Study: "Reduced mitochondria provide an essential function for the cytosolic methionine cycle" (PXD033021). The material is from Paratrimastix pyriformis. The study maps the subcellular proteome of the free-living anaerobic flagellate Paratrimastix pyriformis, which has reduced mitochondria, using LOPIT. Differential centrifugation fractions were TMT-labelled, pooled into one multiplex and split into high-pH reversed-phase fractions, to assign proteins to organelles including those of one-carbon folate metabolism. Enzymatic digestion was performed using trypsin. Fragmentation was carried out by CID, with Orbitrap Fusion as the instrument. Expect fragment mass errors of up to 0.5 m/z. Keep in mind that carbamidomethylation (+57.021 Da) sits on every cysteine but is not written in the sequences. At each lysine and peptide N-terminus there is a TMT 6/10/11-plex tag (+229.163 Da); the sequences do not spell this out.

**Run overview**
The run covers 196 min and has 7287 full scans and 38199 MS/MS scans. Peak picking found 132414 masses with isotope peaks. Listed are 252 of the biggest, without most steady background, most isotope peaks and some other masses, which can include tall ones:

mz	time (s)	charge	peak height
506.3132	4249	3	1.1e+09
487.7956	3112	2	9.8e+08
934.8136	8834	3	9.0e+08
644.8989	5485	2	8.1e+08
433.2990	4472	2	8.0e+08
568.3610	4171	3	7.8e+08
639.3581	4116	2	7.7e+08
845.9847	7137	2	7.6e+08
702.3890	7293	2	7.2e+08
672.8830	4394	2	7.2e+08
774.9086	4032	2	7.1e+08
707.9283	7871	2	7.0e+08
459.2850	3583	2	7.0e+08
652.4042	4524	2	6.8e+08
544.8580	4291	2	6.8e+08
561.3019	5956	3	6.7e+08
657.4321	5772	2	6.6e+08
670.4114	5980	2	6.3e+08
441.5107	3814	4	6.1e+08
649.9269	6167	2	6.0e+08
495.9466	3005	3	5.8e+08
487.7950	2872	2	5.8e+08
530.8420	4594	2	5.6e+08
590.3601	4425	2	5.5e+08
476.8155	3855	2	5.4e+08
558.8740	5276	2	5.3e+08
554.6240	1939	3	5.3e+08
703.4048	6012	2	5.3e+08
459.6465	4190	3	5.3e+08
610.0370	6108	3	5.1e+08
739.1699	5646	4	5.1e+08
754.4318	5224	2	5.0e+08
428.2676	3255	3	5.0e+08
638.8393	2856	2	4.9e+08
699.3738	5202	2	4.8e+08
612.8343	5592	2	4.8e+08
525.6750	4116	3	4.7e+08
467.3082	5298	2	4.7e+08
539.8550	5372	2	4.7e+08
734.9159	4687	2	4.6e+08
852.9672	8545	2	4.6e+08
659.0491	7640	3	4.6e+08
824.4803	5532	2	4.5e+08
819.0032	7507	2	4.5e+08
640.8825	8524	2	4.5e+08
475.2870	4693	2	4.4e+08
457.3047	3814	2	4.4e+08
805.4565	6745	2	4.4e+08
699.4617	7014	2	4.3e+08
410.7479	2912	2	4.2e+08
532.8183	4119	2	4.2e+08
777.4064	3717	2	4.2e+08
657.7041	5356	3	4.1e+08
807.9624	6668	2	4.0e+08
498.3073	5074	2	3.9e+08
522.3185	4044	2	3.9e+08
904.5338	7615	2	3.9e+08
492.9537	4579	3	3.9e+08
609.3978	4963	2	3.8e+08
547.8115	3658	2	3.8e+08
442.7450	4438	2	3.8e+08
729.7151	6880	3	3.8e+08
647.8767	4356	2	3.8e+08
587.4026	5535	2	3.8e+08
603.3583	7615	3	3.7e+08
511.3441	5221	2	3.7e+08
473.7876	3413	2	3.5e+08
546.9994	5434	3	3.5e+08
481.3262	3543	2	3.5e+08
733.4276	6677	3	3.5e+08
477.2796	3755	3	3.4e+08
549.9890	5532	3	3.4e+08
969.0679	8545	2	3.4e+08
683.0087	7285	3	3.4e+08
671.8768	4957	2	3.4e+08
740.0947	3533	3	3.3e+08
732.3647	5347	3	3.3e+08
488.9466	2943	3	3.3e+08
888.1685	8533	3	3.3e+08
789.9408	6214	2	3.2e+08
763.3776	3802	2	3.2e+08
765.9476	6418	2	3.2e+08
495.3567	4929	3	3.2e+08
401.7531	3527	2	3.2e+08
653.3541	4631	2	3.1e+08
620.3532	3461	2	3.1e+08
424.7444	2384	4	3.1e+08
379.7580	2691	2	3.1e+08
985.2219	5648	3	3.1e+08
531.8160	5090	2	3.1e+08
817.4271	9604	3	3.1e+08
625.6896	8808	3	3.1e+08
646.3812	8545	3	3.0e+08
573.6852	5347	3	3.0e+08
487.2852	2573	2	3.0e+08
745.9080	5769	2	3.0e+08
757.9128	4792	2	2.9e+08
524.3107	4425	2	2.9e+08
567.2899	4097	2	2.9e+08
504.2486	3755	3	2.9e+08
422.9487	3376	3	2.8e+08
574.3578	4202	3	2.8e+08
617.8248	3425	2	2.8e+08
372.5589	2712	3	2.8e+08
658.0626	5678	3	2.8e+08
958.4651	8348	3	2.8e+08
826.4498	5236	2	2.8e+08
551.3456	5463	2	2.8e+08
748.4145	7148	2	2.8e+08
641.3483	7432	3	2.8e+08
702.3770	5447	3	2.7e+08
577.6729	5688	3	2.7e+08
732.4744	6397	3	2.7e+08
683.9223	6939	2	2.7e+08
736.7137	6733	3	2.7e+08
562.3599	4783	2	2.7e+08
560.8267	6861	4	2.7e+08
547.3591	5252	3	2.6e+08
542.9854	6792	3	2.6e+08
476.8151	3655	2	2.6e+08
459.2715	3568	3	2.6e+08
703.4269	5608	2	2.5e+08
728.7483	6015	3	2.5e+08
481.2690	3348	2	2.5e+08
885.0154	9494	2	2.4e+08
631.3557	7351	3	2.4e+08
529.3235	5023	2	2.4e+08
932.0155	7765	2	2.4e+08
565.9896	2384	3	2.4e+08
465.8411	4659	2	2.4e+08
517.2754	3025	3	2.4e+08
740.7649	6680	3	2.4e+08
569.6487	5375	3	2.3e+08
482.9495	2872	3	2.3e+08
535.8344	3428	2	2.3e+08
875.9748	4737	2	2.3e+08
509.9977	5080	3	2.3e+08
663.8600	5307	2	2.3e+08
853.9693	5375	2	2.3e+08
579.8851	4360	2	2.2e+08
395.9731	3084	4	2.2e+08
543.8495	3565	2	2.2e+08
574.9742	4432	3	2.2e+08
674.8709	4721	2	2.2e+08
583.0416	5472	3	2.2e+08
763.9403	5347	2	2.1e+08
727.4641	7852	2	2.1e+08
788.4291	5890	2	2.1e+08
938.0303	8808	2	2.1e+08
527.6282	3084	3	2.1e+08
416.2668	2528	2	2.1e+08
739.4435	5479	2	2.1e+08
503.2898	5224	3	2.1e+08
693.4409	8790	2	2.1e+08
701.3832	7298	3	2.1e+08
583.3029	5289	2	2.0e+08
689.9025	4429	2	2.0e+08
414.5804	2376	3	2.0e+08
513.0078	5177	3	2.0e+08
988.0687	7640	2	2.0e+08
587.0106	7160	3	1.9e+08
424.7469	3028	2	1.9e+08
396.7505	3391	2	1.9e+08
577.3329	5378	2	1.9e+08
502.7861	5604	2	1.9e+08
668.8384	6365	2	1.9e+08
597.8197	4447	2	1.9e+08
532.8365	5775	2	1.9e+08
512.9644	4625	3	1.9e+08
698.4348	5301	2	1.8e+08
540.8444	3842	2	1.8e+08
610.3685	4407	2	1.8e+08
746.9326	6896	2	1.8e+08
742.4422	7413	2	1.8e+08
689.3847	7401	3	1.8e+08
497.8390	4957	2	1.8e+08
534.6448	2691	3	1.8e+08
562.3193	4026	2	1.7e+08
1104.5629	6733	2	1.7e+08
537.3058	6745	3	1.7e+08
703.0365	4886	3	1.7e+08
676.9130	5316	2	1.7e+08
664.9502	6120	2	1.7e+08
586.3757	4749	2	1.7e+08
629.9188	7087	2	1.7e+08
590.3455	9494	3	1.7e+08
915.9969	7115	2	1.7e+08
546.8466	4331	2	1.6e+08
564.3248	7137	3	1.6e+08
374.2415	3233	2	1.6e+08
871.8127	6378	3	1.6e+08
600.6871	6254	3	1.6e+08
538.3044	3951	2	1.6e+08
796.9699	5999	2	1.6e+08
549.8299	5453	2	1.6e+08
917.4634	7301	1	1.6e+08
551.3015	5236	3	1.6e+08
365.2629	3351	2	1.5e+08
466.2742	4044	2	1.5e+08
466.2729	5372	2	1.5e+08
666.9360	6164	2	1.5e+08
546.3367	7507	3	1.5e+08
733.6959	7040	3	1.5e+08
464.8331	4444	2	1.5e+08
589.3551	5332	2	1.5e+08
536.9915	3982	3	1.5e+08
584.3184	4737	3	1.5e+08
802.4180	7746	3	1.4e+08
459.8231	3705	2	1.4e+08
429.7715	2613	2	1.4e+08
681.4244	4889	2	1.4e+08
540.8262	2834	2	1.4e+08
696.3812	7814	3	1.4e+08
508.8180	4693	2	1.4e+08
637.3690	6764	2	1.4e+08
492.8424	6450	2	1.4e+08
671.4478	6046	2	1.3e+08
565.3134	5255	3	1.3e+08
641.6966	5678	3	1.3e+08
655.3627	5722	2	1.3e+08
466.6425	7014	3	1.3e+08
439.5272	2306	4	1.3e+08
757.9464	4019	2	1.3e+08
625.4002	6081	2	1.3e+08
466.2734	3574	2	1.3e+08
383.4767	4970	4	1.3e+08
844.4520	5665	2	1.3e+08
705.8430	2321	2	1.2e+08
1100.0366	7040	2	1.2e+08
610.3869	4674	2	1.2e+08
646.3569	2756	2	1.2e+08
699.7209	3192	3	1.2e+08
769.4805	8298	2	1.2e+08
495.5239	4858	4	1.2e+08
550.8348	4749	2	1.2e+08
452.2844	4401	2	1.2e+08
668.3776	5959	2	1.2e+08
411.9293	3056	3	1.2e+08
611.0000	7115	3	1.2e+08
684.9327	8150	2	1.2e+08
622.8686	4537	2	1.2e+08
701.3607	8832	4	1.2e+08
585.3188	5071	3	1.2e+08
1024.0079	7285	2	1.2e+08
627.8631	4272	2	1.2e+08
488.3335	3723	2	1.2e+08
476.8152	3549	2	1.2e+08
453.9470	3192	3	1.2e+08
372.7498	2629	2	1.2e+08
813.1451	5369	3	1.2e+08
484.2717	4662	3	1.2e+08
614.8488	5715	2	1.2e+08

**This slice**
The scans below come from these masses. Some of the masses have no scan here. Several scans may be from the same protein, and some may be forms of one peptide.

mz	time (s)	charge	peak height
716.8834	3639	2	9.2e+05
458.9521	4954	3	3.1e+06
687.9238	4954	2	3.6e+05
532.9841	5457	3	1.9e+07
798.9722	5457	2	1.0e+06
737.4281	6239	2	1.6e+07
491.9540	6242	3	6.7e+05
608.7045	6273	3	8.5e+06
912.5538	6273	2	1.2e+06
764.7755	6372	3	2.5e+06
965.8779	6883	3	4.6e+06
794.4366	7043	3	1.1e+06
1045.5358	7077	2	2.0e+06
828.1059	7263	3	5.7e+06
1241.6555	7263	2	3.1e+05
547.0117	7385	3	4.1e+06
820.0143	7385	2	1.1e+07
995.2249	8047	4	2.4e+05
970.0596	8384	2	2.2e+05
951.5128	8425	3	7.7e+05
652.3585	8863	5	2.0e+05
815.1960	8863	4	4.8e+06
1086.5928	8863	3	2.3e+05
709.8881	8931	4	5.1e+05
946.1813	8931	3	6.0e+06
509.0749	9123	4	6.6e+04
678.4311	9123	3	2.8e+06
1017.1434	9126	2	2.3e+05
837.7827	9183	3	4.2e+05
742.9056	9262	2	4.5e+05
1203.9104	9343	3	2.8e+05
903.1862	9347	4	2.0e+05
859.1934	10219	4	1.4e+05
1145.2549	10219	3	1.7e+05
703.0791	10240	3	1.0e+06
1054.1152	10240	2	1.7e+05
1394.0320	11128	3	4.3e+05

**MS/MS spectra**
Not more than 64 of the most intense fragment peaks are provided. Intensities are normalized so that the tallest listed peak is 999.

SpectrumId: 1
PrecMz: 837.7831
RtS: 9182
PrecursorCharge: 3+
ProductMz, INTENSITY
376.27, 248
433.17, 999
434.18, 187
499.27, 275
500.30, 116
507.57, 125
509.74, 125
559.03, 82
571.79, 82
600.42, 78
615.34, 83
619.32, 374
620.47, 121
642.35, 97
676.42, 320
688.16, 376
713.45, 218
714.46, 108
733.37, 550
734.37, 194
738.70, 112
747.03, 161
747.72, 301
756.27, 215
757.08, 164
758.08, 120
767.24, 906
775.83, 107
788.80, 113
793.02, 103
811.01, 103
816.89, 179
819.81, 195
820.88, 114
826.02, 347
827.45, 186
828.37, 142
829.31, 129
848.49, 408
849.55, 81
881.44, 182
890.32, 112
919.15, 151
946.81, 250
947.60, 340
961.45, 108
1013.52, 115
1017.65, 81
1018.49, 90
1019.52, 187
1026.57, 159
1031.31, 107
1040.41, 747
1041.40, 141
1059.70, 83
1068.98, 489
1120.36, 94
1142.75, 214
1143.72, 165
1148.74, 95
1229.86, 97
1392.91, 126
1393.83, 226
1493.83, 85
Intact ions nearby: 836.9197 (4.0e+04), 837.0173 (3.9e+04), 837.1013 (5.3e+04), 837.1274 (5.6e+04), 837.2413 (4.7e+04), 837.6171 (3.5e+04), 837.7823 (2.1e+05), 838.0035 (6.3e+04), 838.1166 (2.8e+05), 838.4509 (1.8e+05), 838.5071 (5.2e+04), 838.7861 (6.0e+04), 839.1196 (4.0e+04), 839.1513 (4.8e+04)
Fragment annotation:
- y1, 376.27
- y2, 433.17
- y3, 619.32
- y4, 676.42
- y5, 733.37
- y6, 848.49
- y7, 961.45
- y8, 1018.49
- y8++, 509.74
- b3, 499.27
- b4, 600.42
- b5, 713.45
- b6, 827.45
- b7, 1013.52
- b8, 1142.75
- b9++, 615.34
- b11, 1493.83
- b11++, 747.72
- b12++, 775.83
- b17++, 1040.41
- b18++, 1068.98
- b10-H2O++, 688.16
- b18-H2O++, 1059.70
- y2 isotope, 434.18
- b3 isotope, 500.30
- y3 isotope, 620.47
- b5 isotope, 714.46
- y5 isotope, 734.37
- y6 isotope, 849.55
- b8 isotope, 1143.72
Peptide: GLVTLNWESYTGLDGGWGK (0.99)
From: Transmembrane protein (PAPYR_4198, A0ABQ8UMV9)

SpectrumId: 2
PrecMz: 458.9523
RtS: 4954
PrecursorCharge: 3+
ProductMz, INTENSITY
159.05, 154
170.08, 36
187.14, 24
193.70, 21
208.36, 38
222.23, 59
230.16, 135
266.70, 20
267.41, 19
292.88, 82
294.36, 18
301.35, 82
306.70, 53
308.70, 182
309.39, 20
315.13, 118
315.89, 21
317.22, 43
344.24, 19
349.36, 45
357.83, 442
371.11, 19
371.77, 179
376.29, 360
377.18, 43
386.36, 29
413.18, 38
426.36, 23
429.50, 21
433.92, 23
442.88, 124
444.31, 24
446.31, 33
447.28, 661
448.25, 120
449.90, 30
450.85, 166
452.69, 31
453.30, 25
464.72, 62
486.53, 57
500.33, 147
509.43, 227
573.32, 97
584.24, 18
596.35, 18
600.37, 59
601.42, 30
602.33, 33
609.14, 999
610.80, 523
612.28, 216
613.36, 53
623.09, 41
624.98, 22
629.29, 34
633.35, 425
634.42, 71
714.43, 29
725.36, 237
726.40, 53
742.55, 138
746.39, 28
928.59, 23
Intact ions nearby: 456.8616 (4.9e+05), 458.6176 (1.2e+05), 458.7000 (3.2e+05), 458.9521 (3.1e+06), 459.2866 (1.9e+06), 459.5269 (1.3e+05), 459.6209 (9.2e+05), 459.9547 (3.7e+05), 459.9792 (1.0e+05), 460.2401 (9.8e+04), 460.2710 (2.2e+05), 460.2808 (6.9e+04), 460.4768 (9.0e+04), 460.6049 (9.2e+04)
Fragment annotation:
- y1, 376.29
- y2, 447.28
- y3, 633.35
- y3++, 317.22
- y4, 746.39
- b1, 386.36
- b1++, 193.70
- b2++, 222.23
- b3, 629.29
- b3++, 315.13
- b4, 742.55
- b4++, 371.77
- b5, 928.59
- b5++, 464.72
- b6++, 500.33
- b3-NH3, 612.28
- b4-NH3, 725.36
- W immonium, 159.05
- y1 isotope, 377.18
- y2 isotope, 448.25
- b3-NH3 isotope, 613.36
- y3 isotope, 634.42
- b4-NH3 isotope, 726.40
Peptide: RGWIWAK (0.99)
From: L-type lectin-like domain-containing protein (PAPYR_3401, A0ABQ8URN2)

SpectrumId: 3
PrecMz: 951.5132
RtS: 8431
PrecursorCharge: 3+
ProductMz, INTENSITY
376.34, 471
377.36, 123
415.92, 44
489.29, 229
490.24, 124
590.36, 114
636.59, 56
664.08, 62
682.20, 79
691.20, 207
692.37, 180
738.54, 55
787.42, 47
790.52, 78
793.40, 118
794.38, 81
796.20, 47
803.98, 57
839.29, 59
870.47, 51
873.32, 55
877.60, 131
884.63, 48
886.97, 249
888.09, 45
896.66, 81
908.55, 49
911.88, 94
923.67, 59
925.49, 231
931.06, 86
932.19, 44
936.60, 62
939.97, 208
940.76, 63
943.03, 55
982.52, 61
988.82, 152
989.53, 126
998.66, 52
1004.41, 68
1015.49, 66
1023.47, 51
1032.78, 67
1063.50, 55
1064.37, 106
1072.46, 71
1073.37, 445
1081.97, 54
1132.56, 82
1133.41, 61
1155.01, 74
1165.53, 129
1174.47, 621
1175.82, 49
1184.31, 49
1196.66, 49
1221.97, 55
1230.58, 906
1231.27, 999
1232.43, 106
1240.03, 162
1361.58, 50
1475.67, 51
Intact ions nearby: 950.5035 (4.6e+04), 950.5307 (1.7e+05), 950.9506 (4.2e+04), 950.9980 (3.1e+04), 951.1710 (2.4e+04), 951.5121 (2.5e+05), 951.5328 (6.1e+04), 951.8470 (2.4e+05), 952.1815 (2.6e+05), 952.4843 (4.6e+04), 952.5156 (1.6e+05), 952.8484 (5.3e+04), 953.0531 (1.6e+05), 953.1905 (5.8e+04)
Fragment annotation:
- y1, 376.34
- y2, 489.29
- y3, 590.36
- y4, 691.20
- y5, 790.52
- y6, 877.60
- y8, 1063.50
- y16++, 925.49
- b5, 793.40
- b11, 1361.58
- b17++, 988.82
- b20++, 1132.56
Peptide: M(ox)TSVEPIDTAALDSIDASVTTIK (0.99)
From: Uncharacterized protein (PAPYR_757, A0ABQ8UYV0)

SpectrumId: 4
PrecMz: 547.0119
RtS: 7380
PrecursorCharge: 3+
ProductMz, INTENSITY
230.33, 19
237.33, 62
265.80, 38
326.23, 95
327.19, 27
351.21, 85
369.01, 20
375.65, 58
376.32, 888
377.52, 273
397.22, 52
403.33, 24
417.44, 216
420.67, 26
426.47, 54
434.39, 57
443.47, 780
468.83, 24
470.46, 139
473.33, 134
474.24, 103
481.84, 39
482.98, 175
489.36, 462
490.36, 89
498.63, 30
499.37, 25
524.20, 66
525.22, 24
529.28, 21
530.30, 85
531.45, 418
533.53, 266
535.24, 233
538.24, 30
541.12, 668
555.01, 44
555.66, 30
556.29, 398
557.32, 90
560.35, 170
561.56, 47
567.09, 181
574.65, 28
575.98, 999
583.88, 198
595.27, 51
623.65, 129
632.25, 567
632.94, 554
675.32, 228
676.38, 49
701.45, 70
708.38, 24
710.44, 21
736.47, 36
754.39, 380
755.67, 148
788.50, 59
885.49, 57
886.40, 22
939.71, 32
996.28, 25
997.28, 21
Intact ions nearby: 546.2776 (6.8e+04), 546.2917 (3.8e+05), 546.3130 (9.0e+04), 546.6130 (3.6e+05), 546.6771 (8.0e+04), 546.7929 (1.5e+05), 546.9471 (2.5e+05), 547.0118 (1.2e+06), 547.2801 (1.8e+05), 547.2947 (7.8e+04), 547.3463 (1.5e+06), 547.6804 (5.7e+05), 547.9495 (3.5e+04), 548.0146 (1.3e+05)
Fragment annotation:
- y1, 376.32
- y2, 489.36
- y3, 560.35
- y4, 675.32
- y5, 788.50
- y6, 885.49
- y6++, 443.47
- b4, 556.29
- b6, 754.39
- b8++, 482.98
- b10++, 575.98
- b11++, 632.25
- y8-H2O++, 533.53
- b7-H2O++, 417.44
- b9-H2O++, 531.45
- b10-H2O++, 567.09
- precursor-H2O+++, 541.12
- y2 isotope, 490.36
- b4 isotope, 557.32
- y4 isotope, 676.38
- y6 isotope, 886.40
Peptide: AAALPTPLDALK (0.99)
From: Uncharacterized protein (PAPYR_757, A0ABQ8UYV0)

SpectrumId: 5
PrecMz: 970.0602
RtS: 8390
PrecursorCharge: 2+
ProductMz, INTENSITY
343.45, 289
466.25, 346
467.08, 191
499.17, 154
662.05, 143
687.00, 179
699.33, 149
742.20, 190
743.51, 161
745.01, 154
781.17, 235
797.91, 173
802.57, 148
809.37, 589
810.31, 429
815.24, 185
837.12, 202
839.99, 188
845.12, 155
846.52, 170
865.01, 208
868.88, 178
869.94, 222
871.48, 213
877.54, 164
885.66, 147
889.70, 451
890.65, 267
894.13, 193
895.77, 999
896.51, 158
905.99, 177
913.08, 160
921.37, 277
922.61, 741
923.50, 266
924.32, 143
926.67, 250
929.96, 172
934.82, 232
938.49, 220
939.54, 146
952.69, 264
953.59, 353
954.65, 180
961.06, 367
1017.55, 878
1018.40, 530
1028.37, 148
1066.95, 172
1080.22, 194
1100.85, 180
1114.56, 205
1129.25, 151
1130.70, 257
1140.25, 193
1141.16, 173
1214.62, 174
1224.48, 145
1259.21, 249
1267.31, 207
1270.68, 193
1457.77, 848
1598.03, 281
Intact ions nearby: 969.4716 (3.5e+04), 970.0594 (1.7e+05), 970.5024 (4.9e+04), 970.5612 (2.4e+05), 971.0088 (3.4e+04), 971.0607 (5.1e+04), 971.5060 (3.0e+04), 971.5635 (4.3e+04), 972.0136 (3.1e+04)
Fragment annotation:
- y9, 1017.55
- y10, 1130.70
- b1, 343.45
- b5, 809.37
- b6, 922.61
- b3-H2O, 499.17
- b8-H2O, 1114.56
- precursor-H2O++, 961.06
- b6 isotope, 923.50
- y9 isotope, 1018.40
Peptide: ISSYEIPLGTVYLVR (0.25)
From: Uncharacterized protein (PAPYR_1418, A0ABQ8UV21), if the peptide is right

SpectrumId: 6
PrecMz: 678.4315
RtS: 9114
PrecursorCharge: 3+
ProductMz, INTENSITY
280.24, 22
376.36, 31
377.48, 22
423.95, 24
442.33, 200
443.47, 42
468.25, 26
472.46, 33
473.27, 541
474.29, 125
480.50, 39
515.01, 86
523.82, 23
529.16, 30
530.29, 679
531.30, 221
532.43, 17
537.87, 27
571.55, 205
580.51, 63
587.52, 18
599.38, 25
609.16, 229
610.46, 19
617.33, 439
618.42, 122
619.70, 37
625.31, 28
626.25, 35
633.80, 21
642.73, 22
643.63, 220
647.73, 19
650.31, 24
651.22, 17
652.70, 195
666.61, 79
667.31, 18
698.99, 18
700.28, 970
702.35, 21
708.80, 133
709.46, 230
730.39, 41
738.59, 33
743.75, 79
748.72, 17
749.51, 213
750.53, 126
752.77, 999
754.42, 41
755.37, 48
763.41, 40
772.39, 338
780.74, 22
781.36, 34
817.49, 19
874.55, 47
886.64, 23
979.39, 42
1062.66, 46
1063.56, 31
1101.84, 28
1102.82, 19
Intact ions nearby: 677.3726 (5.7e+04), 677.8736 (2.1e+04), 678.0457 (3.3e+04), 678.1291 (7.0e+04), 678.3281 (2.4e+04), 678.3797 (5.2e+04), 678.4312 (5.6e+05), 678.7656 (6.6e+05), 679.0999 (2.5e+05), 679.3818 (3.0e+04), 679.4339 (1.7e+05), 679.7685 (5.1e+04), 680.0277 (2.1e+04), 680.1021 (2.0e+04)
Fragment annotation:
- y1, 376.36
- y2, 473.27
- y3, 530.29
- y4, 617.33
- y5, 730.39
- y6, 817.49
- y7, 874.55
- y9++, 537.87
- b2, 442.33
- b5, 749.51
- b8++, 523.82
- b9++, 580.51
- b10++, 609.16
- b11++, 652.70
- b12++, 708.80
- b13++, 752.77
- y4-H2O, 599.38
- b8-H2O++, 515.01
- b9-H2O++, 571.55
- b11-H2O++, 643.63
- b2 isotope, 443.47
- y2 isotope, 474.29
- y3 isotope, 531.30
- b5 isotope, 750.53
Peptide: VIPPIPLSLGSLSGPK (0.99)
From: Uncharacterized protein (PAPYR_757, A0ABQ8UYV0)

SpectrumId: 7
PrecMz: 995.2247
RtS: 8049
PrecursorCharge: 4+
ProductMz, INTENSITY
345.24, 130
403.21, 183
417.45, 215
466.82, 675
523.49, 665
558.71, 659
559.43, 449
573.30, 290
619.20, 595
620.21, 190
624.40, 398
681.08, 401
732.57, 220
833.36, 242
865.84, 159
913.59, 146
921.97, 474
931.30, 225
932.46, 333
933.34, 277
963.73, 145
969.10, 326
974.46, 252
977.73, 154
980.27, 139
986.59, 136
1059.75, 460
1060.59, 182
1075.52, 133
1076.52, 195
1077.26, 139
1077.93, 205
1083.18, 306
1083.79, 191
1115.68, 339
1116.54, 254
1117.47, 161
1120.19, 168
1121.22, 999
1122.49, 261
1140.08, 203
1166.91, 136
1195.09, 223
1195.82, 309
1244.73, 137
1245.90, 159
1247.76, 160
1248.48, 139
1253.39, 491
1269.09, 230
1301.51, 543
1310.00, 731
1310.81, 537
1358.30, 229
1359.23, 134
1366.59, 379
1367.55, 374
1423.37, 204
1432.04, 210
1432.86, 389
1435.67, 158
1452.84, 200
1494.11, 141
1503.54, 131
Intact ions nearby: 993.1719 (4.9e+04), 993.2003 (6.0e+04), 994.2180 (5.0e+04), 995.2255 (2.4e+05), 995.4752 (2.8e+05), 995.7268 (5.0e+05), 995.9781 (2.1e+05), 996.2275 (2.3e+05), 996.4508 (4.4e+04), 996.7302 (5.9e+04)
Fragment annotation:
- y3, 345.24
- y6, 619.20
- y7, 732.57
- y9, 974.46
- y10, 1075.52
- y19++, 1059.75
- y21++, 1166.91
- y22++, 1195.09
- y25++, 1366.59
- y26++, 1432.04
- b3, 573.30
- b5, 833.36
- b6, 932.46
- b9, 1247.76
- b19++, 1195.82
- b22-H2O++, 1358.30
- y13++ or b10++, 681.08
- y24++ or b21++, 1310.00
- y6 isotope, 620.21
Peptide: NNN(deam)PYVLAMLNDGTINYDHNNDGLTNQLGGCVAR (0.35); or NN(deam)NPYVLAMLNDGTINYDHNNDGLTNQLGGCVAR (0.35); or N(deam)NNPYVLAMLNDGTINYDHNNDGLTNQLGGCVAR (0.25)
From: L-type lectin-like domain-containing protein (PAPYR_3401, A0ABQ8URN2)

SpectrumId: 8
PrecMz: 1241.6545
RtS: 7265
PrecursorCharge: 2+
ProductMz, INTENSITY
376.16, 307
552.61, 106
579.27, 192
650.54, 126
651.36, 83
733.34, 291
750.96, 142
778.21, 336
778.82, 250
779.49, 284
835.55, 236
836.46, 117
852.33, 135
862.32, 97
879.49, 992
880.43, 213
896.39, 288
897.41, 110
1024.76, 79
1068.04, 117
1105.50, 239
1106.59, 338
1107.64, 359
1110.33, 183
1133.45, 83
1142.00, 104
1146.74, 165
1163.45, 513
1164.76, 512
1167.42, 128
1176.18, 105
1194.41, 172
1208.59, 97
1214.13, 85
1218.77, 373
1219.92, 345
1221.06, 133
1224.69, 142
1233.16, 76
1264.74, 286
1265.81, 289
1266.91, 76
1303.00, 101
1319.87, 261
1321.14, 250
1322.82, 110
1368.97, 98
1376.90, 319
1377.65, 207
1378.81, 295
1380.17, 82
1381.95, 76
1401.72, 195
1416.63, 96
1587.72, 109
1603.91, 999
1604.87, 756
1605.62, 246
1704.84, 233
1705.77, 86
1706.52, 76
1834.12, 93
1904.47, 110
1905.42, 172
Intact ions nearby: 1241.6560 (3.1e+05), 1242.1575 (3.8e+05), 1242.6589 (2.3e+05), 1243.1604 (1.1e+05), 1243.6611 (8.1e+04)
Fragment annotation:
- y1, 376.16
- y5, 733.34
- y6, 896.39
- y8, 1106.59
- y9, 1163.45
- y10, 1264.74
- y13, 1603.91
- y14, 1704.84
- b2, 579.27
- b3, 650.54
- b4, 778.21
- b5, 879.49
- b7, 1105.50
- b8, 1218.77
- b9, 1319.87
- b10, 1376.90
- b5-NH3, 862.32
- b5 isotope, 880.43
- y6 isotope, 897.41
- b8 isotope, 1219.92
- y13 isotope, 1604.87
- y14 isotope, 1705.77
Peptide: WYAQTPEITGPIYGNADK (0.99)
From: L-type lectin-like domain-containing protein (PAPYR_3401, A0ABQ8URN2)

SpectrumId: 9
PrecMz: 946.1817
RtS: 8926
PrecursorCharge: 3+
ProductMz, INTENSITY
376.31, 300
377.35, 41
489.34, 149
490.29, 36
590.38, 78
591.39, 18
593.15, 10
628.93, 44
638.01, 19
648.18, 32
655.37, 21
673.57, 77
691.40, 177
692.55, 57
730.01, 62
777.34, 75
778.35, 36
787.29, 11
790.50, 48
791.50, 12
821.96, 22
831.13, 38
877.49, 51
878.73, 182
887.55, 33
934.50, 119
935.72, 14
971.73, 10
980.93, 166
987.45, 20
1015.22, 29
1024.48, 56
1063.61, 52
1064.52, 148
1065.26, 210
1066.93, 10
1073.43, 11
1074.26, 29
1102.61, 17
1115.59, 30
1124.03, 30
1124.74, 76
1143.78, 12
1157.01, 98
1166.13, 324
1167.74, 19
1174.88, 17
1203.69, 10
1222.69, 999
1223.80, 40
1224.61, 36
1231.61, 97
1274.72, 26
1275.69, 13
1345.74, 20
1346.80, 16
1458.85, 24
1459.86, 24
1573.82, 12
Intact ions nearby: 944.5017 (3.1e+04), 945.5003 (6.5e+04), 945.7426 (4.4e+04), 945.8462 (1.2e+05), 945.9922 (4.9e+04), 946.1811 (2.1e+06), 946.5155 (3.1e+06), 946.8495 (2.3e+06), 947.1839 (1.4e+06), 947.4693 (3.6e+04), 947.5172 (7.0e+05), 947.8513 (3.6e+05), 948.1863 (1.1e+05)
Against scan 3, this peptide measures about 15.99 Da lighter. The peaks in common include that scan's y1, y2, y3, y4, y5, y6 and y8. Shifted by that mass, divided by the ion's charge: scan 3's b5 to 777.34, b11 to 1345.74, b17++ to 980.93.
Fragment annotation:
- y1, 376.31
- y2, 489.34
- y3, 590.38
- y4, 691.40
- y5, 790.50
- y6, 877.49
- y8, 1063.61
- b5, 777.34
- b7, 987.45
- b10, 1274.72
- b11, 1345.74
- b12, 1458.85
- b12++, 730.01
- b13, 1573.82
- b14++, 831.13
- b15++, 887.55
- b17++, 980.93
- b20++, 1124.03
- b22++, 1231.61
- b14-H2O++, 821.96
- b15-H2O++, 878.73
- b19-H2O++, 1064.52
- y1 isotope, 377.35
- y2 isotope, 490.29
- y3 isotope, 591.39
- y4 isotope, 692.55
- y5 isotope, 791.50
- b10 isotope, 1275.69
- b11 isotope, 1346.80
- b12 isotope, 1459.86
Peptide: MTSVEPIDTAALDSIDASVTTIK (0.99)
From: Uncharacterized protein (PAPYR_757, A0ABQ8UYV0)

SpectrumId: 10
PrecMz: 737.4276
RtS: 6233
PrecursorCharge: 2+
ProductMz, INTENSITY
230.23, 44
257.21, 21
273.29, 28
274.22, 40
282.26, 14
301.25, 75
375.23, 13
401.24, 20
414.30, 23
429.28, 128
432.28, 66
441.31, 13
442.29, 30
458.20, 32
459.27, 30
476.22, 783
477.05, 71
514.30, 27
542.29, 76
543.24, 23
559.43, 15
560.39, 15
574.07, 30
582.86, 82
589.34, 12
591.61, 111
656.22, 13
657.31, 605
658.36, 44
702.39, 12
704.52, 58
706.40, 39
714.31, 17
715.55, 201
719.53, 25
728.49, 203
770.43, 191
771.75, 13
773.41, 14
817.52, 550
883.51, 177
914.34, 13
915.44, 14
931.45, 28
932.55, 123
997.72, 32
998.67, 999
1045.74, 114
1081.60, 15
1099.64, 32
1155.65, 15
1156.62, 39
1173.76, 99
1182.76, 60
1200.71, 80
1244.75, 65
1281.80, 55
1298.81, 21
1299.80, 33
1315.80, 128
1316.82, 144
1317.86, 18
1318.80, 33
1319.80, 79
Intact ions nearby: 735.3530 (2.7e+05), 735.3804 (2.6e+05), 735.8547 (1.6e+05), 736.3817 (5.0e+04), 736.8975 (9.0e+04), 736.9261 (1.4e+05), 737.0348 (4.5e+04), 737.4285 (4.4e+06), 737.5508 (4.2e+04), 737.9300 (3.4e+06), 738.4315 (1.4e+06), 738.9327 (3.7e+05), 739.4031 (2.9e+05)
Fragment annotation:
- y2, 274.22
- y3, 375.23
- y4, 476.22
- y5, 591.61
- y6, 704.52
- y7, 817.52
- y8, 932.55
- y9, 1045.74
- y10, 1173.76
- b1, 301.25
- b2, 429.28
- b3, 542.29
- b4, 657.31
- b5, 770.43
- b6, 883.51
- b7, 998.67
- b8, 1099.64
- b9, 1200.71
- b10, 1299.80
- y2-NH3, 257.21
- y10-NH3, 1156.62
- b8-H2O, 1081.60
- b9-H2O, 1182.76
- b10-H2O, 1281.80
- a1, 273.29
- a2, 401.24
- precursor-H2O++, 728.49
- y4 isotope, 477.05
- b3 isotope, 543.24
- b4 isotope, 658.36
Peptide: AQLDLIDTTVR (0.99)
From: Uncharacterized protein (PAPYR_757, A0ABQ8UYV0)

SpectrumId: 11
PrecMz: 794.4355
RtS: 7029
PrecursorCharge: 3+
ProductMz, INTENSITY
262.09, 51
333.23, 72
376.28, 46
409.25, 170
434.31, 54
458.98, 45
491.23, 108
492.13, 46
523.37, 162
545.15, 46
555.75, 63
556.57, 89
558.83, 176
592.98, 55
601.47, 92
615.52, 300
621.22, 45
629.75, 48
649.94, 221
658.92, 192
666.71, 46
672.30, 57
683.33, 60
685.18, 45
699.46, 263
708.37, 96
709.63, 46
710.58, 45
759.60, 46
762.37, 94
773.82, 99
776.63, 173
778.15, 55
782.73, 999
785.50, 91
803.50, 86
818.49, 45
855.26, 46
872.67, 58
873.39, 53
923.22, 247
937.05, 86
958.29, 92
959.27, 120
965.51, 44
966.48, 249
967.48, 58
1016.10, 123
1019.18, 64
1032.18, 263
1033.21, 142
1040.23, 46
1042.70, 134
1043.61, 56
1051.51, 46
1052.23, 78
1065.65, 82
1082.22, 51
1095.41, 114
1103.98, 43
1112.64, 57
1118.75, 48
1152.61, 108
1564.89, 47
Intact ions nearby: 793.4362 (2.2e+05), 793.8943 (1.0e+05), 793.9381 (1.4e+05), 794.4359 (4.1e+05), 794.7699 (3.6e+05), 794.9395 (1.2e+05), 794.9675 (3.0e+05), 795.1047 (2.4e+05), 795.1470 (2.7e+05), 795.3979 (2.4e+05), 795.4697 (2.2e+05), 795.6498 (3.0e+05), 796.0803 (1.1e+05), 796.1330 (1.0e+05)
Fragment annotation:
- y5, 672.30
- y6, 803.50
- y7, 966.48
- y8, 1065.65
- y9, 1152.61
- y13, 1564.89
- y13++, 782.73
- y15++, 1019.18
- b3++, 409.25
- b4++, 458.98
- b5++, 523.37
- b6++, 558.83
- b7++, 615.52
- b8++, 658.92
- b9++, 708.37
- b14++, 1040.23
- b15++, 1103.98
- y6-H2O, 785.50
- y13-H2O++, 773.82
- b8-H2O++, 649.94
- b9-H2O++, 699.46
- y7 isotope, 967.48
Peptide: DKDVEALSVYMQQLQR (0.99)
From: L-type lectin-like domain-containing protein (PAPYR_3401, A0ABQ8URN2)

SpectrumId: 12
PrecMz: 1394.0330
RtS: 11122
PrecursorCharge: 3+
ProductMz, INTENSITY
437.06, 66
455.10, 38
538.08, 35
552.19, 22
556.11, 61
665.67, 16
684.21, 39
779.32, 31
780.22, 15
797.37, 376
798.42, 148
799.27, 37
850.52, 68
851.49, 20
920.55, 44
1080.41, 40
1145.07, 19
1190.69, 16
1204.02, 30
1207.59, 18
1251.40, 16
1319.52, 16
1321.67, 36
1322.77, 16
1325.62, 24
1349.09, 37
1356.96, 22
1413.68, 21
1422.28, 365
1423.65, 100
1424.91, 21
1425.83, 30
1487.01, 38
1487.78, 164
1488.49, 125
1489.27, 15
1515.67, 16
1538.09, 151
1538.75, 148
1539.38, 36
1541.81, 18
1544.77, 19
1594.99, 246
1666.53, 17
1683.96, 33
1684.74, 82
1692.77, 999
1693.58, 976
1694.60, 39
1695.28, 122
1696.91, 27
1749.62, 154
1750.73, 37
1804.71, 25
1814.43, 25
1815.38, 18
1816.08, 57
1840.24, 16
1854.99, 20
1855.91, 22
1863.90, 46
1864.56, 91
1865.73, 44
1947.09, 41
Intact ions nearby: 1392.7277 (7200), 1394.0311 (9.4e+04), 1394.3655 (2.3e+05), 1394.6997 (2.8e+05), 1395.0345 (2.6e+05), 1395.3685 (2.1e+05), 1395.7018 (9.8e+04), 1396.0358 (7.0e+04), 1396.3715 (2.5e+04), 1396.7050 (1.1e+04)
Fragment annotation: nothing assigned
Peptide: unidentified

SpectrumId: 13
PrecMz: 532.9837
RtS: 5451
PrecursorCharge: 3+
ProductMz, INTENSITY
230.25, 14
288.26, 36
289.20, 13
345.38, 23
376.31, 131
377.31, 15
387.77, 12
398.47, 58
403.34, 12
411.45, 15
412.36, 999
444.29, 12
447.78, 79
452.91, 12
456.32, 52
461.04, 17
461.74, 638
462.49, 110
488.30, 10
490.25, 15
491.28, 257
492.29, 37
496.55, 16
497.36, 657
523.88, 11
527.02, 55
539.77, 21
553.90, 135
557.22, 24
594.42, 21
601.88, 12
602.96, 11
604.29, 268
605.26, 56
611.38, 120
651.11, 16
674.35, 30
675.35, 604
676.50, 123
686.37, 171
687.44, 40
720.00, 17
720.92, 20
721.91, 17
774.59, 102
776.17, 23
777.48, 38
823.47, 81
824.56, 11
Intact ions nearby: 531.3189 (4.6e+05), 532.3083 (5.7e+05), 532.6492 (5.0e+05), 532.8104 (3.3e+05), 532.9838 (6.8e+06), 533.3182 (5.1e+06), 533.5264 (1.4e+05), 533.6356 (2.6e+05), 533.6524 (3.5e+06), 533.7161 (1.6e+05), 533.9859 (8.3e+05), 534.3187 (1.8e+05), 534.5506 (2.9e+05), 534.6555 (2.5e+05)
Fragment annotation:
- y1, 376.31
- y2, 491.28
- y3, 604.29
- y4, 675.35
- y5, 774.59
- y6++, 456.32
- b1, 345.38
- b3, 557.22
- b4, 686.37
- b5, 823.47
- b5++, 412.36
- b6++, 461.74
- b7++, 497.36
- b8++, 553.90
- b9++, 611.38
- precursor-H2O+++, 527.02
- y1 isotope, 377.31
- y2 isotope, 492.29
- y3 isotope, 605.26
- y4 isotope, 676.50
- b4 isotope, 687.44
- b5 isotope, 824.56
Peptide: DVLEHVALDK (0.99)
From: L-type lectin-like domain-containing protein (PAPYR_3401, A0ABQ8URN2)

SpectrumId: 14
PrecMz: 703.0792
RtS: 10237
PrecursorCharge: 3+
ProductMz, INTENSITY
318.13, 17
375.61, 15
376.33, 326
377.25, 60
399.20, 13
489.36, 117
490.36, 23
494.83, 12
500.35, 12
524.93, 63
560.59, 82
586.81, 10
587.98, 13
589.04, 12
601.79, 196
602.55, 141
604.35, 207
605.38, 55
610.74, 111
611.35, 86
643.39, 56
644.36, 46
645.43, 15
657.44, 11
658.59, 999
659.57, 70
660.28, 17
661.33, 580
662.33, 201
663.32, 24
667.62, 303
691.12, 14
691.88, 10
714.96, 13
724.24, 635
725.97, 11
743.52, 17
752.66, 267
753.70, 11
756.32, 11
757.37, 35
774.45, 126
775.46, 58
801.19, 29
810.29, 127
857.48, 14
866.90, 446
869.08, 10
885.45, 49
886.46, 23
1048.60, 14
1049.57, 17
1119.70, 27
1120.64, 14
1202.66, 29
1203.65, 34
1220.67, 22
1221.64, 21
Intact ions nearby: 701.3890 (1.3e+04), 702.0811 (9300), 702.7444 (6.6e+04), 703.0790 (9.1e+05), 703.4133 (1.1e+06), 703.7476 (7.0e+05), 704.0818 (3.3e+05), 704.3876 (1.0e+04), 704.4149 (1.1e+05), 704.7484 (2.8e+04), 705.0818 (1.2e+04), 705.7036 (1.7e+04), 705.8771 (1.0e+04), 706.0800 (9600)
Fragment annotation:
- y1, 376.33
- y2, 489.36
- y3, 604.35
- y4, 661.33
- y5, 774.45
- b4, 757.37
- b5, 885.45
- b7, 1119.70
- b7++, 560.59
- b8, 1220.67
- b8++, 610.74
- b9++, 667.62
- b10++, 724.24
- b11++, 752.66
- b12++, 810.29
- b13++, 866.90
- y4-H2O, 643.39
- b8-H2O, 1202.66
- b8-NH3, 1203.65
- b8-H2O++, 601.79
- b9-H2O++, 658.59
- y1 isotope, 377.25
- y2 isotope, 490.36
- y3 isotope, 605.38
- y4 isotope, 662.33
- y5 isotope, 775.46
- b5 isotope, 886.46
- b7 isotope, 1120.64
- b8 isotope, 1221.64
Peptide: VEWLQYATLLGDLK (0.99)
From: Xpg i-region protein (PAPYR_4929, A0ABQ8UIS4)

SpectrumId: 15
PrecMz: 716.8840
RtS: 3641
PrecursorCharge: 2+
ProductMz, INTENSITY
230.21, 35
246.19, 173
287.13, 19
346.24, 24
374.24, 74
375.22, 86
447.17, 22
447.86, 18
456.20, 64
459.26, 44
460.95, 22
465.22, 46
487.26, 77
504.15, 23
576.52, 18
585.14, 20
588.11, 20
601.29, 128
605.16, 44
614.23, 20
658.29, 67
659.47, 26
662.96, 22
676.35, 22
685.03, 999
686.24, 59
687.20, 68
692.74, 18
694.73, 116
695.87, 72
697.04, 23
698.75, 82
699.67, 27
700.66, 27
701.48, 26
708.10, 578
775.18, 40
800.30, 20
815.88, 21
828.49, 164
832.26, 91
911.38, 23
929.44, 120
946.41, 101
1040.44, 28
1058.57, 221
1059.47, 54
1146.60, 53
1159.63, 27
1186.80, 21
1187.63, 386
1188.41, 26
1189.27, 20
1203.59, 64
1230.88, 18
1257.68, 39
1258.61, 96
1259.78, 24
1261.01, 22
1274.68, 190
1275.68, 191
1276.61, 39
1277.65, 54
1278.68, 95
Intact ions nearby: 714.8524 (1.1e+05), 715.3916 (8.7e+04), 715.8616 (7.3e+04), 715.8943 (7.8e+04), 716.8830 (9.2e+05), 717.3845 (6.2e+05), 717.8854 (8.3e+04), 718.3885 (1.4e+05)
Fragment annotation:
- y2, 246.19
- y3, 375.22
- y4, 504.15
- y5, 605.16
- y8, 832.26
- y9, 946.41
- y11, 1146.60
- b1, 287.13
- b2, 374.24
- b3, 487.26
- b4, 601.29
- b5, 658.29
- b7, 828.49
- b9, 1058.57
- b10, 1187.63
- b11, 1258.61
- b9-H2O, 1040.44
- a2, 346.24
- a3, 459.26
- a10, 1159.63
- b8 or y9-NH3, 929.44
- precursor-H2O++, 708.10
- b5 isotope, 659.47
- b11 isotope, 1259.78
Peptide: GSLNGGLTEEAR (0.99)
From: G-protein coupled receptors family 2 profile 2 domain-containing protein (PAPYR_4663, A0ABQ8UM65)

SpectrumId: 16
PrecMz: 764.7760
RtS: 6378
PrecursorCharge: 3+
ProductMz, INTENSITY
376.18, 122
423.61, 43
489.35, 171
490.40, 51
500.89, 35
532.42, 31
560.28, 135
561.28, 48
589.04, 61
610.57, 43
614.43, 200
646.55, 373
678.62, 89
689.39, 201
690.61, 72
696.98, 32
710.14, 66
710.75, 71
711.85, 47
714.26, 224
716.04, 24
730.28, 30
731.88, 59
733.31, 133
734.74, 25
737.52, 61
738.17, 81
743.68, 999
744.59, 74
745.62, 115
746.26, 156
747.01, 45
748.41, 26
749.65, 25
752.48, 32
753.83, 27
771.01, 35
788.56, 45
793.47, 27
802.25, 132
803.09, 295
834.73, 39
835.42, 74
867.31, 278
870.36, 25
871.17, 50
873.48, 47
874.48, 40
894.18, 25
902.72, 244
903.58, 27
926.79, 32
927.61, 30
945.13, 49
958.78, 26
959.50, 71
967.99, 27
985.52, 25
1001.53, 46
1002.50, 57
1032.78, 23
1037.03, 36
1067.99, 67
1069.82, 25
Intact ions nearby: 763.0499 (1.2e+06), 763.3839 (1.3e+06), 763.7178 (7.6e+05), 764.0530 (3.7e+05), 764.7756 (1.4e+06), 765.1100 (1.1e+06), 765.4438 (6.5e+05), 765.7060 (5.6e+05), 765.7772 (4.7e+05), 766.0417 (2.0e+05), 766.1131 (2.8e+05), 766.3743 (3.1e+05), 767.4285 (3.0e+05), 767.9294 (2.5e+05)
Fragment annotation:
- y1, 376.18
- y2, 489.35
- y3, 560.28
- y4, 689.39
- y6, 873.48
- y7, 1001.53
- b7++, 646.55
- b9++, 746.26
- b11++, 867.31
- b12++, 902.72
- b10++ or y5, 802.25
- y2 isotope, 490.40
- y3 isotope, 561.28
Peptide: EKEAM(ox)LDQALEAIK (0.99)
From: L-type lectin-like domain-containing protein (PAPYR_3401, A0ABQ8URN2)

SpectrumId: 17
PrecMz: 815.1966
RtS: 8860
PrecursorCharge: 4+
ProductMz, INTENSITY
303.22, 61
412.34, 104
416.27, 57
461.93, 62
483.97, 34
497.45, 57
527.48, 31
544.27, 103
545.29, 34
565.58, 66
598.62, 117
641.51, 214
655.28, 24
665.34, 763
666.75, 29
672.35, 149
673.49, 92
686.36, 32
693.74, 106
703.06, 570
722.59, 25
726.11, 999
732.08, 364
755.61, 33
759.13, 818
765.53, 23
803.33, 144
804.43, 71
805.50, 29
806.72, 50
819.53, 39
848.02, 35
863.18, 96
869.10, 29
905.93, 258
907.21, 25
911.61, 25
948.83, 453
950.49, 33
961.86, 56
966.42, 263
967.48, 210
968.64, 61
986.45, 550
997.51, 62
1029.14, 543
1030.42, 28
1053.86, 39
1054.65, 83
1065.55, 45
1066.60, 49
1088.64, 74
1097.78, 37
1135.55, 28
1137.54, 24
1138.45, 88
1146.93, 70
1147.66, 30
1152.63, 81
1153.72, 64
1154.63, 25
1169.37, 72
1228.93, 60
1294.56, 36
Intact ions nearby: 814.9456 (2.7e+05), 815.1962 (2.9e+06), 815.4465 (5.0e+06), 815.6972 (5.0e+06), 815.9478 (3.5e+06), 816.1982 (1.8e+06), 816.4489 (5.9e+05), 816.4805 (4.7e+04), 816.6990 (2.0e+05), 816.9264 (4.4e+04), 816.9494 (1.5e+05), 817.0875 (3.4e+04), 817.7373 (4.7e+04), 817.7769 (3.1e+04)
Compared with scan 11, this peptide measures about 876.47 Da heavier. The peaks in common include that scan's y5, y6, y7, y8 and y9.
Fragment annotation:
- y2, 303.22
- y4, 544.27
- y5, 672.35
- y6, 803.33
- y7, 966.42
- y8, 1065.55
- y9, 1152.63
- b4, 686.36
- b5++, 412.34
- b12+++, 598.62
- b13+++, 641.51
- b14+++, 665.34
- b15+++, 703.06
- b16+++, 732.08
- b19+++, 863.18
- y5-NH3, 655.28
- y9-NH3, 1135.55
- y4 isotope, 545.29
- y6 isotope, 804.43
- y9 isotope, 1153.72
Peptide: DVLEHVALDKDVEALSVYMQQLQR (0.99)
From: L-type lectin-like domain-containing protein (PAPYR_3401, A0ABQ8URN2)

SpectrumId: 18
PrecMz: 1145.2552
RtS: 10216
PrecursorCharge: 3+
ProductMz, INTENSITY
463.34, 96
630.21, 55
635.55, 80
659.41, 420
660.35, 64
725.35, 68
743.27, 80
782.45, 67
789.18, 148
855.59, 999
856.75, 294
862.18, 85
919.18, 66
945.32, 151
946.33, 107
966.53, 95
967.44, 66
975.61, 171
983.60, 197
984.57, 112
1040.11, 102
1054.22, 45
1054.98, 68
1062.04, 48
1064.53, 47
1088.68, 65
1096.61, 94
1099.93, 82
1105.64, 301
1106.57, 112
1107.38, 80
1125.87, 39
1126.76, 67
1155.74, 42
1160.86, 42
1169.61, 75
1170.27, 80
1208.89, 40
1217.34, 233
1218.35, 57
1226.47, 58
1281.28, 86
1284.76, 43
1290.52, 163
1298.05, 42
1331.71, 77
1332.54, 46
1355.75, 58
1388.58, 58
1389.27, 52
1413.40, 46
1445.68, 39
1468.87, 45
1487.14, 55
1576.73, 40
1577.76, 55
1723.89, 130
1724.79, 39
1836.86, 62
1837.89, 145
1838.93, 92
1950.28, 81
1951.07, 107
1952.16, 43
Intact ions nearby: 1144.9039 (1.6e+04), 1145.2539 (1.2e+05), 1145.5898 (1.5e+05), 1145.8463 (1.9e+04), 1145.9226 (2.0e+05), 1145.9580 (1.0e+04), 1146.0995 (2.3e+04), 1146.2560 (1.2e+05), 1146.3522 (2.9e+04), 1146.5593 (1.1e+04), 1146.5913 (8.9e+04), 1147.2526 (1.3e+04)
Fragment annotation:
- y2, 463.34
- y4, 659.41
- y6, 855.59
- y7, 983.60
- y8, 1096.61
- y11, 1355.75
- y12++, 743.27
- b3, 635.55
- b4, 782.45
- b5, 945.32
- b6, 1105.64
- b8, 1331.71
- b9, 1445.68
- b10, 1576.73
- b10++, 789.18
- b11, 1723.89
- b12, 1836.86
- b12++, 919.18
- b13++, 975.61
- b14++, 1040.11
- b17++, 1169.61
- b19++, 1290.52
- b18-H2O++, 1217.34
- b19-H2O++, 1281.28
- b13-H2O++ or y7-NH3, 966.53
- y4 isotope, 660.35
- y6 isotope, 856.75
- b5 isotope, 946.33
- y7 isotope, 984.57
- b6 isotope, 1106.57
- b8 isotope, 1332.54
- b11 isotope, 1724.79
Peptide: YLEFYCPENMFLLEGDSLQPVPVSK (0.99)
From: Rab proteins geranylgeranyltransferase component A (PAPYR_4445, A0ABQ8UKE3)

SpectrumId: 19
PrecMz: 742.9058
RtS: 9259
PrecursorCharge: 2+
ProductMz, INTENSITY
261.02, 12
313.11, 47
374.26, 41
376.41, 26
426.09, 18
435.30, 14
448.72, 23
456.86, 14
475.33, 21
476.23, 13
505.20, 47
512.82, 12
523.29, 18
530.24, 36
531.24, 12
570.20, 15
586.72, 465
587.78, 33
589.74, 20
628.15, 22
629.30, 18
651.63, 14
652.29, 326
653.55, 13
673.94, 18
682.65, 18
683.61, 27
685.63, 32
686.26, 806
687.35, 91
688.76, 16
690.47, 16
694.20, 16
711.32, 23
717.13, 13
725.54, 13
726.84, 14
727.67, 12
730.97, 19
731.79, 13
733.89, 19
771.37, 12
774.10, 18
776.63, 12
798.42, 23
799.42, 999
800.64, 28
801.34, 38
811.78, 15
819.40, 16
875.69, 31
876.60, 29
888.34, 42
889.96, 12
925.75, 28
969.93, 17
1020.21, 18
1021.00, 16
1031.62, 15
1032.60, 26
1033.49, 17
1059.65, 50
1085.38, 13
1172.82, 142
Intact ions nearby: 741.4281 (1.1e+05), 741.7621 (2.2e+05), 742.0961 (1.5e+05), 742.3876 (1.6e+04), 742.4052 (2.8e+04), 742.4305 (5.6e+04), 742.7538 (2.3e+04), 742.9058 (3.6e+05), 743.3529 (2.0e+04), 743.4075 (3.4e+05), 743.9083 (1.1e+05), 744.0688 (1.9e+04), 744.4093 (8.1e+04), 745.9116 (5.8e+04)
Fragment annotation:
- y2, 313.11
- y5, 686.26
- y6, 799.42
- b8, 1059.65
- b9, 1172.82
- y5 isotope, 687.35
Peptide: GLTQGIPYLMY (0.99)
From: Rab proteins geranylgeranyltransferase component A (PAPYR_4445, A0ABQ8UKE3)

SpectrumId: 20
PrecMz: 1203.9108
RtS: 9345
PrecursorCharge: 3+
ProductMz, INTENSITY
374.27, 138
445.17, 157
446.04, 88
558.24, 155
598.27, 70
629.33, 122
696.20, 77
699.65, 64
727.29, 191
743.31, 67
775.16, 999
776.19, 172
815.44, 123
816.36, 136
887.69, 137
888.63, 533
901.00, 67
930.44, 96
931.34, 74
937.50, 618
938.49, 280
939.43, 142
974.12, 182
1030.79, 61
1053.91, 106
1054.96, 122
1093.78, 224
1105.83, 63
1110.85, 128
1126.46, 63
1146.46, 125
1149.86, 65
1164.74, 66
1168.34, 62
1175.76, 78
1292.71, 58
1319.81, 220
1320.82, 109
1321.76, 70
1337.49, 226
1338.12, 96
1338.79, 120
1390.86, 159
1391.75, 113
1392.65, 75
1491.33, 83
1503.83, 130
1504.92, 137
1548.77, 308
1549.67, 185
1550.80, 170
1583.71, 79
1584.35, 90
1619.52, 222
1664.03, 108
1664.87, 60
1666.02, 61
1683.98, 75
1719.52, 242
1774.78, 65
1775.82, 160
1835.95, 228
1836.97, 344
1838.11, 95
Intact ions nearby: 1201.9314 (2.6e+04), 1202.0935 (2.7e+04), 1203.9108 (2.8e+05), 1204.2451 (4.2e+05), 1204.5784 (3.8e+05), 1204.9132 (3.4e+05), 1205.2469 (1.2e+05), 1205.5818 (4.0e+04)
Fragment annotation:
- y3, 374.27
- y4, 445.17
- y5, 558.24
- y6, 629.33
- y7, 815.44
- y8, 930.44
- y9, 1093.78
- y13, 1548.77
- y13++, 775.16
- y15, 1774.78
- y17++, 974.12
- y18++, 1053.91
- y19++, 1110.85
- y20++, 1146.46
- y24++, 1337.49
- b4, 598.27
- b5, 727.29
- b7, 937.50
- b9, 1149.86
- b11, 1319.81
- b12, 1390.86
- b13, 1503.83
- b14, 1664.03
- b16, 1835.95
- b25++, 1491.33
- b27++, 1583.71
- b7 isotope, 938.49
- b11 isotope, 1320.82
- b12 isotope, 1391.75
- b13 isotope, 1504.92
- y13 isotope, 1549.67
- b14 isotope, 1664.87
Peptide: AAPEEPLPDGIALCGDPEPGWDYDWALAQAR (0.99)
From: Rab proteins geranylgeranyltransferase component A (PAPYR_4445, A0ABQ8UKE3)

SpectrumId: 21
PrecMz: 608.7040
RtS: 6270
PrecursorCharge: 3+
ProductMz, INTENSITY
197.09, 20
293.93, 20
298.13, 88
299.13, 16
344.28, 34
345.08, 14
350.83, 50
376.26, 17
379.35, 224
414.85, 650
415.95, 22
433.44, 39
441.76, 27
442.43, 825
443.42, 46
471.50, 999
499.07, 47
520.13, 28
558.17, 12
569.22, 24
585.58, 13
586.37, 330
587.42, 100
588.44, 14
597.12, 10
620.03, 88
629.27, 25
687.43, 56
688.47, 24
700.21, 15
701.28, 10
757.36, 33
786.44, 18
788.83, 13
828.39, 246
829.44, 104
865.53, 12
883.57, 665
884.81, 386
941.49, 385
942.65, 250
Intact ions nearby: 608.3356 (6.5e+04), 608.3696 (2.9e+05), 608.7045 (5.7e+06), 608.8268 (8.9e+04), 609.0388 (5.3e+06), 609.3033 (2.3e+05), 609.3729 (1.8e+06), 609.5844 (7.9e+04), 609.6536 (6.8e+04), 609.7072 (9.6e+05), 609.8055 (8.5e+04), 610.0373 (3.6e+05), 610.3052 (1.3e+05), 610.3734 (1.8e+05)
Fragment annotation:
- y1, 376.26
- y3, 586.37
- y3++, 293.93
- y4, 687.43
- y4++, 344.28
- y6, 883.57
- y6++, 442.43
- y7++, 499.07
- b5, 629.27
- b7, 757.36
- b7++, 379.35
- b8, 828.39
- b8++, 414.85
- b9, 941.49
- b9++, 471.50
- b12++, 620.03
- y3 isotope, 587.42
- y4 isotope, 688.47
- b8 isotope, 829.44
- b9 isotope, 942.65
Peptide: DAAAAAGAIPVTPIK (0.99)
From: Uncharacterized protein (PAPYR_757, A0ABQ8UYV0)

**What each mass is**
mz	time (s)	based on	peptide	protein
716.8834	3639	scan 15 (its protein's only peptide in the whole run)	GSLNGGLTEEAR	G-protein coupled receptors family 2 profile 2 domain-containing protein (A0ABQ8UM65) (rests on one peptide)
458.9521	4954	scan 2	RGWIWAK	L-type lectin-like domain-containing protein (A0ABQ8URN2)
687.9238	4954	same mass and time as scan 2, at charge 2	RGWIWAK	L-type lectin-like domain-containing protein (A0ABQ8URN2)
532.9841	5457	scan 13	DVLEHVALDK	L-type lectin-like domain-containing protein (A0ABQ8URN2)
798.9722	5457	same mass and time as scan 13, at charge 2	DVLEHVALDK	L-type lectin-like domain-containing protein (A0ABQ8URN2)
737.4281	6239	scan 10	AQLDLIDTTVR	Uncharacterized protein (A0ABQ8UYV0)
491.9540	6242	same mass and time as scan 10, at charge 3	AQLDLIDTTVR	Uncharacterized protein (A0ABQ8UYV0)
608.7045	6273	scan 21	DAAAAAGAIPVTPIK	Uncharacterized protein (A0ABQ8UYV0)
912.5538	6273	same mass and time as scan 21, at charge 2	DAAAAAGAIPVTPIK	Uncharacterized protein (A0ABQ8UYV0)
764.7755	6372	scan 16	EKEAM(ox)LDQALEAIK	L-type lectin-like domain-containing protein (A0ABQ8URN2)
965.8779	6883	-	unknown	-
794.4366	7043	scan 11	DKDVEALSVYMQQLQR	L-type lectin-like domain-containing protein (A0ABQ8URN2)
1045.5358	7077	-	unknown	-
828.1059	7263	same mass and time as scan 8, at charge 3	WYAQTPEITGPIYGNADK	L-type lectin-like domain-containing protein (A0ABQ8URN2)
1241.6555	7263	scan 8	WYAQTPEITGPIYGNADK	L-type lectin-like domain-containing protein (A0ABQ8URN2)
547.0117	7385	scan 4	AAALPTPLDALK	Uncharacterized protein (A0ABQ8UYV0)
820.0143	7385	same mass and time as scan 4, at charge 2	AAALPTPLDALK	Uncharacterized protein (A0ABQ8UYV0)
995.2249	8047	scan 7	NNN(deam)PYVLAMLNDGTINYDHNNDGLTNQLGGCVAR (site uncertain)	L-type lectin-like domain-containing protein (A0ABQ8URN2)
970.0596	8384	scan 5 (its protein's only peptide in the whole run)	ISSYEIPLGTVYLVR (only a guess)	Uncharacterized protein (A0ABQ8UV21), if the peptide is right (rests on one peptide)
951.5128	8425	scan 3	M(ox)TSVEPIDTAALDSIDASVTTIK	Uncharacterized protein (A0ABQ8UYV0)
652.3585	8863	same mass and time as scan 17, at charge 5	DVLEHVALDKDVEALSVYMQQLQR	L-type lectin-like domain-containing protein (A0ABQ8URN2)
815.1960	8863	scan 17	DVLEHVALDKDVEALSVYMQQLQR	L-type lectin-like domain-containing protein (A0ABQ8URN2)
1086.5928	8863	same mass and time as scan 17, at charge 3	DVLEHVALDKDVEALSVYMQQLQR	L-type lectin-like domain-containing protein (A0ABQ8URN2)
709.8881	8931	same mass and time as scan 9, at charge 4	MTSVEPIDTAALDSIDASVTTIK	Uncharacterized protein (A0ABQ8UYV0)
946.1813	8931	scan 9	MTSVEPIDTAALDSIDASVTTIK	Uncharacterized protein (A0ABQ8UYV0)
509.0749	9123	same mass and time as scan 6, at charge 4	VIPPIPLSLGSLSGPK	Uncharacterized protein (A0ABQ8UYV0)
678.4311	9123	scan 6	VIPPIPLSLGSLSGPK	Uncharacterized protein (A0ABQ8UYV0)
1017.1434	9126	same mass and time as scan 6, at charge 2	VIPPIPLSLGSLSGPK	Uncharacterized protein (A0ABQ8UYV0)
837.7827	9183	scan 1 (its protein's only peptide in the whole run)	GLVTLNWESYTGLDGGWGK	Transmembrane protein (A0ABQ8UMV9) (rests on one peptide)
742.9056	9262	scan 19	GLTQGIPYLMY	Rab proteins geranylgeranyltransferase component A (A0ABQ8UKE3)
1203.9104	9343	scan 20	AAPEEPLPDGIALCGDPEPGWDYDWALAQAR	Rab proteins geranylgeranyltransferase component A (A0ABQ8UKE3)
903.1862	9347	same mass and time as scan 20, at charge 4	AAPEEPLPDGIALCGDPEPGWDYDWALAQAR	Rab proteins geranylgeranyltransferase component A (A0ABQ8UKE3)
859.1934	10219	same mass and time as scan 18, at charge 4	YLEFYCPENMFLLEGDSLQPVPVSK	Rab proteins geranylgeranyltransferase component A (A0ABQ8UKE3)
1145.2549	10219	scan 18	YLEFYCPENMFLLEGDSLQPVPVSK	Rab proteins geranylgeranyltransferase component A (A0ABQ8UKE3)
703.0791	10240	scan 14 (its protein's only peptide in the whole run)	VEWLQYATLLGDLK	Xpg i-region protein (A0ABQ8UIS4) (rests on one peptide)
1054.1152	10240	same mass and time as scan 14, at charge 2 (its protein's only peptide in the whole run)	VEWLQYATLLGDLK	Xpg i-region protein (A0ABQ8UIS4) (rests on one peptide)
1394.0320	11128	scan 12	unknown	-

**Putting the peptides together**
- Scans 2, 7, 8, 11, 13, 16 and 17: 7 peptides of L-type lectin-like domain-containing protein (PAPYR_3401, A0ABQ8URN2). These scans cover residues 76-82, 112-129, 146-179, 298-311 and 366-389 of its 502 residues.
- Scans 3, 4, 6, 9, 10 and 21: 5 peptides of Uncharacterized protein (PAPYR_757, A0ABQ8UYV0). These scans cover residues 314-325, 484-494, 725-739, 789-811 and 1048-1063 of its 1411 residues.
- Scans 18, 19 and 20: 3 peptides of Rab proteins geranylgeranyltransferase component A (PAPYR_4445, A0ABQ8UKE3). These scans cover residues 122-146, 197-207 and 726-756 of its 877 residues.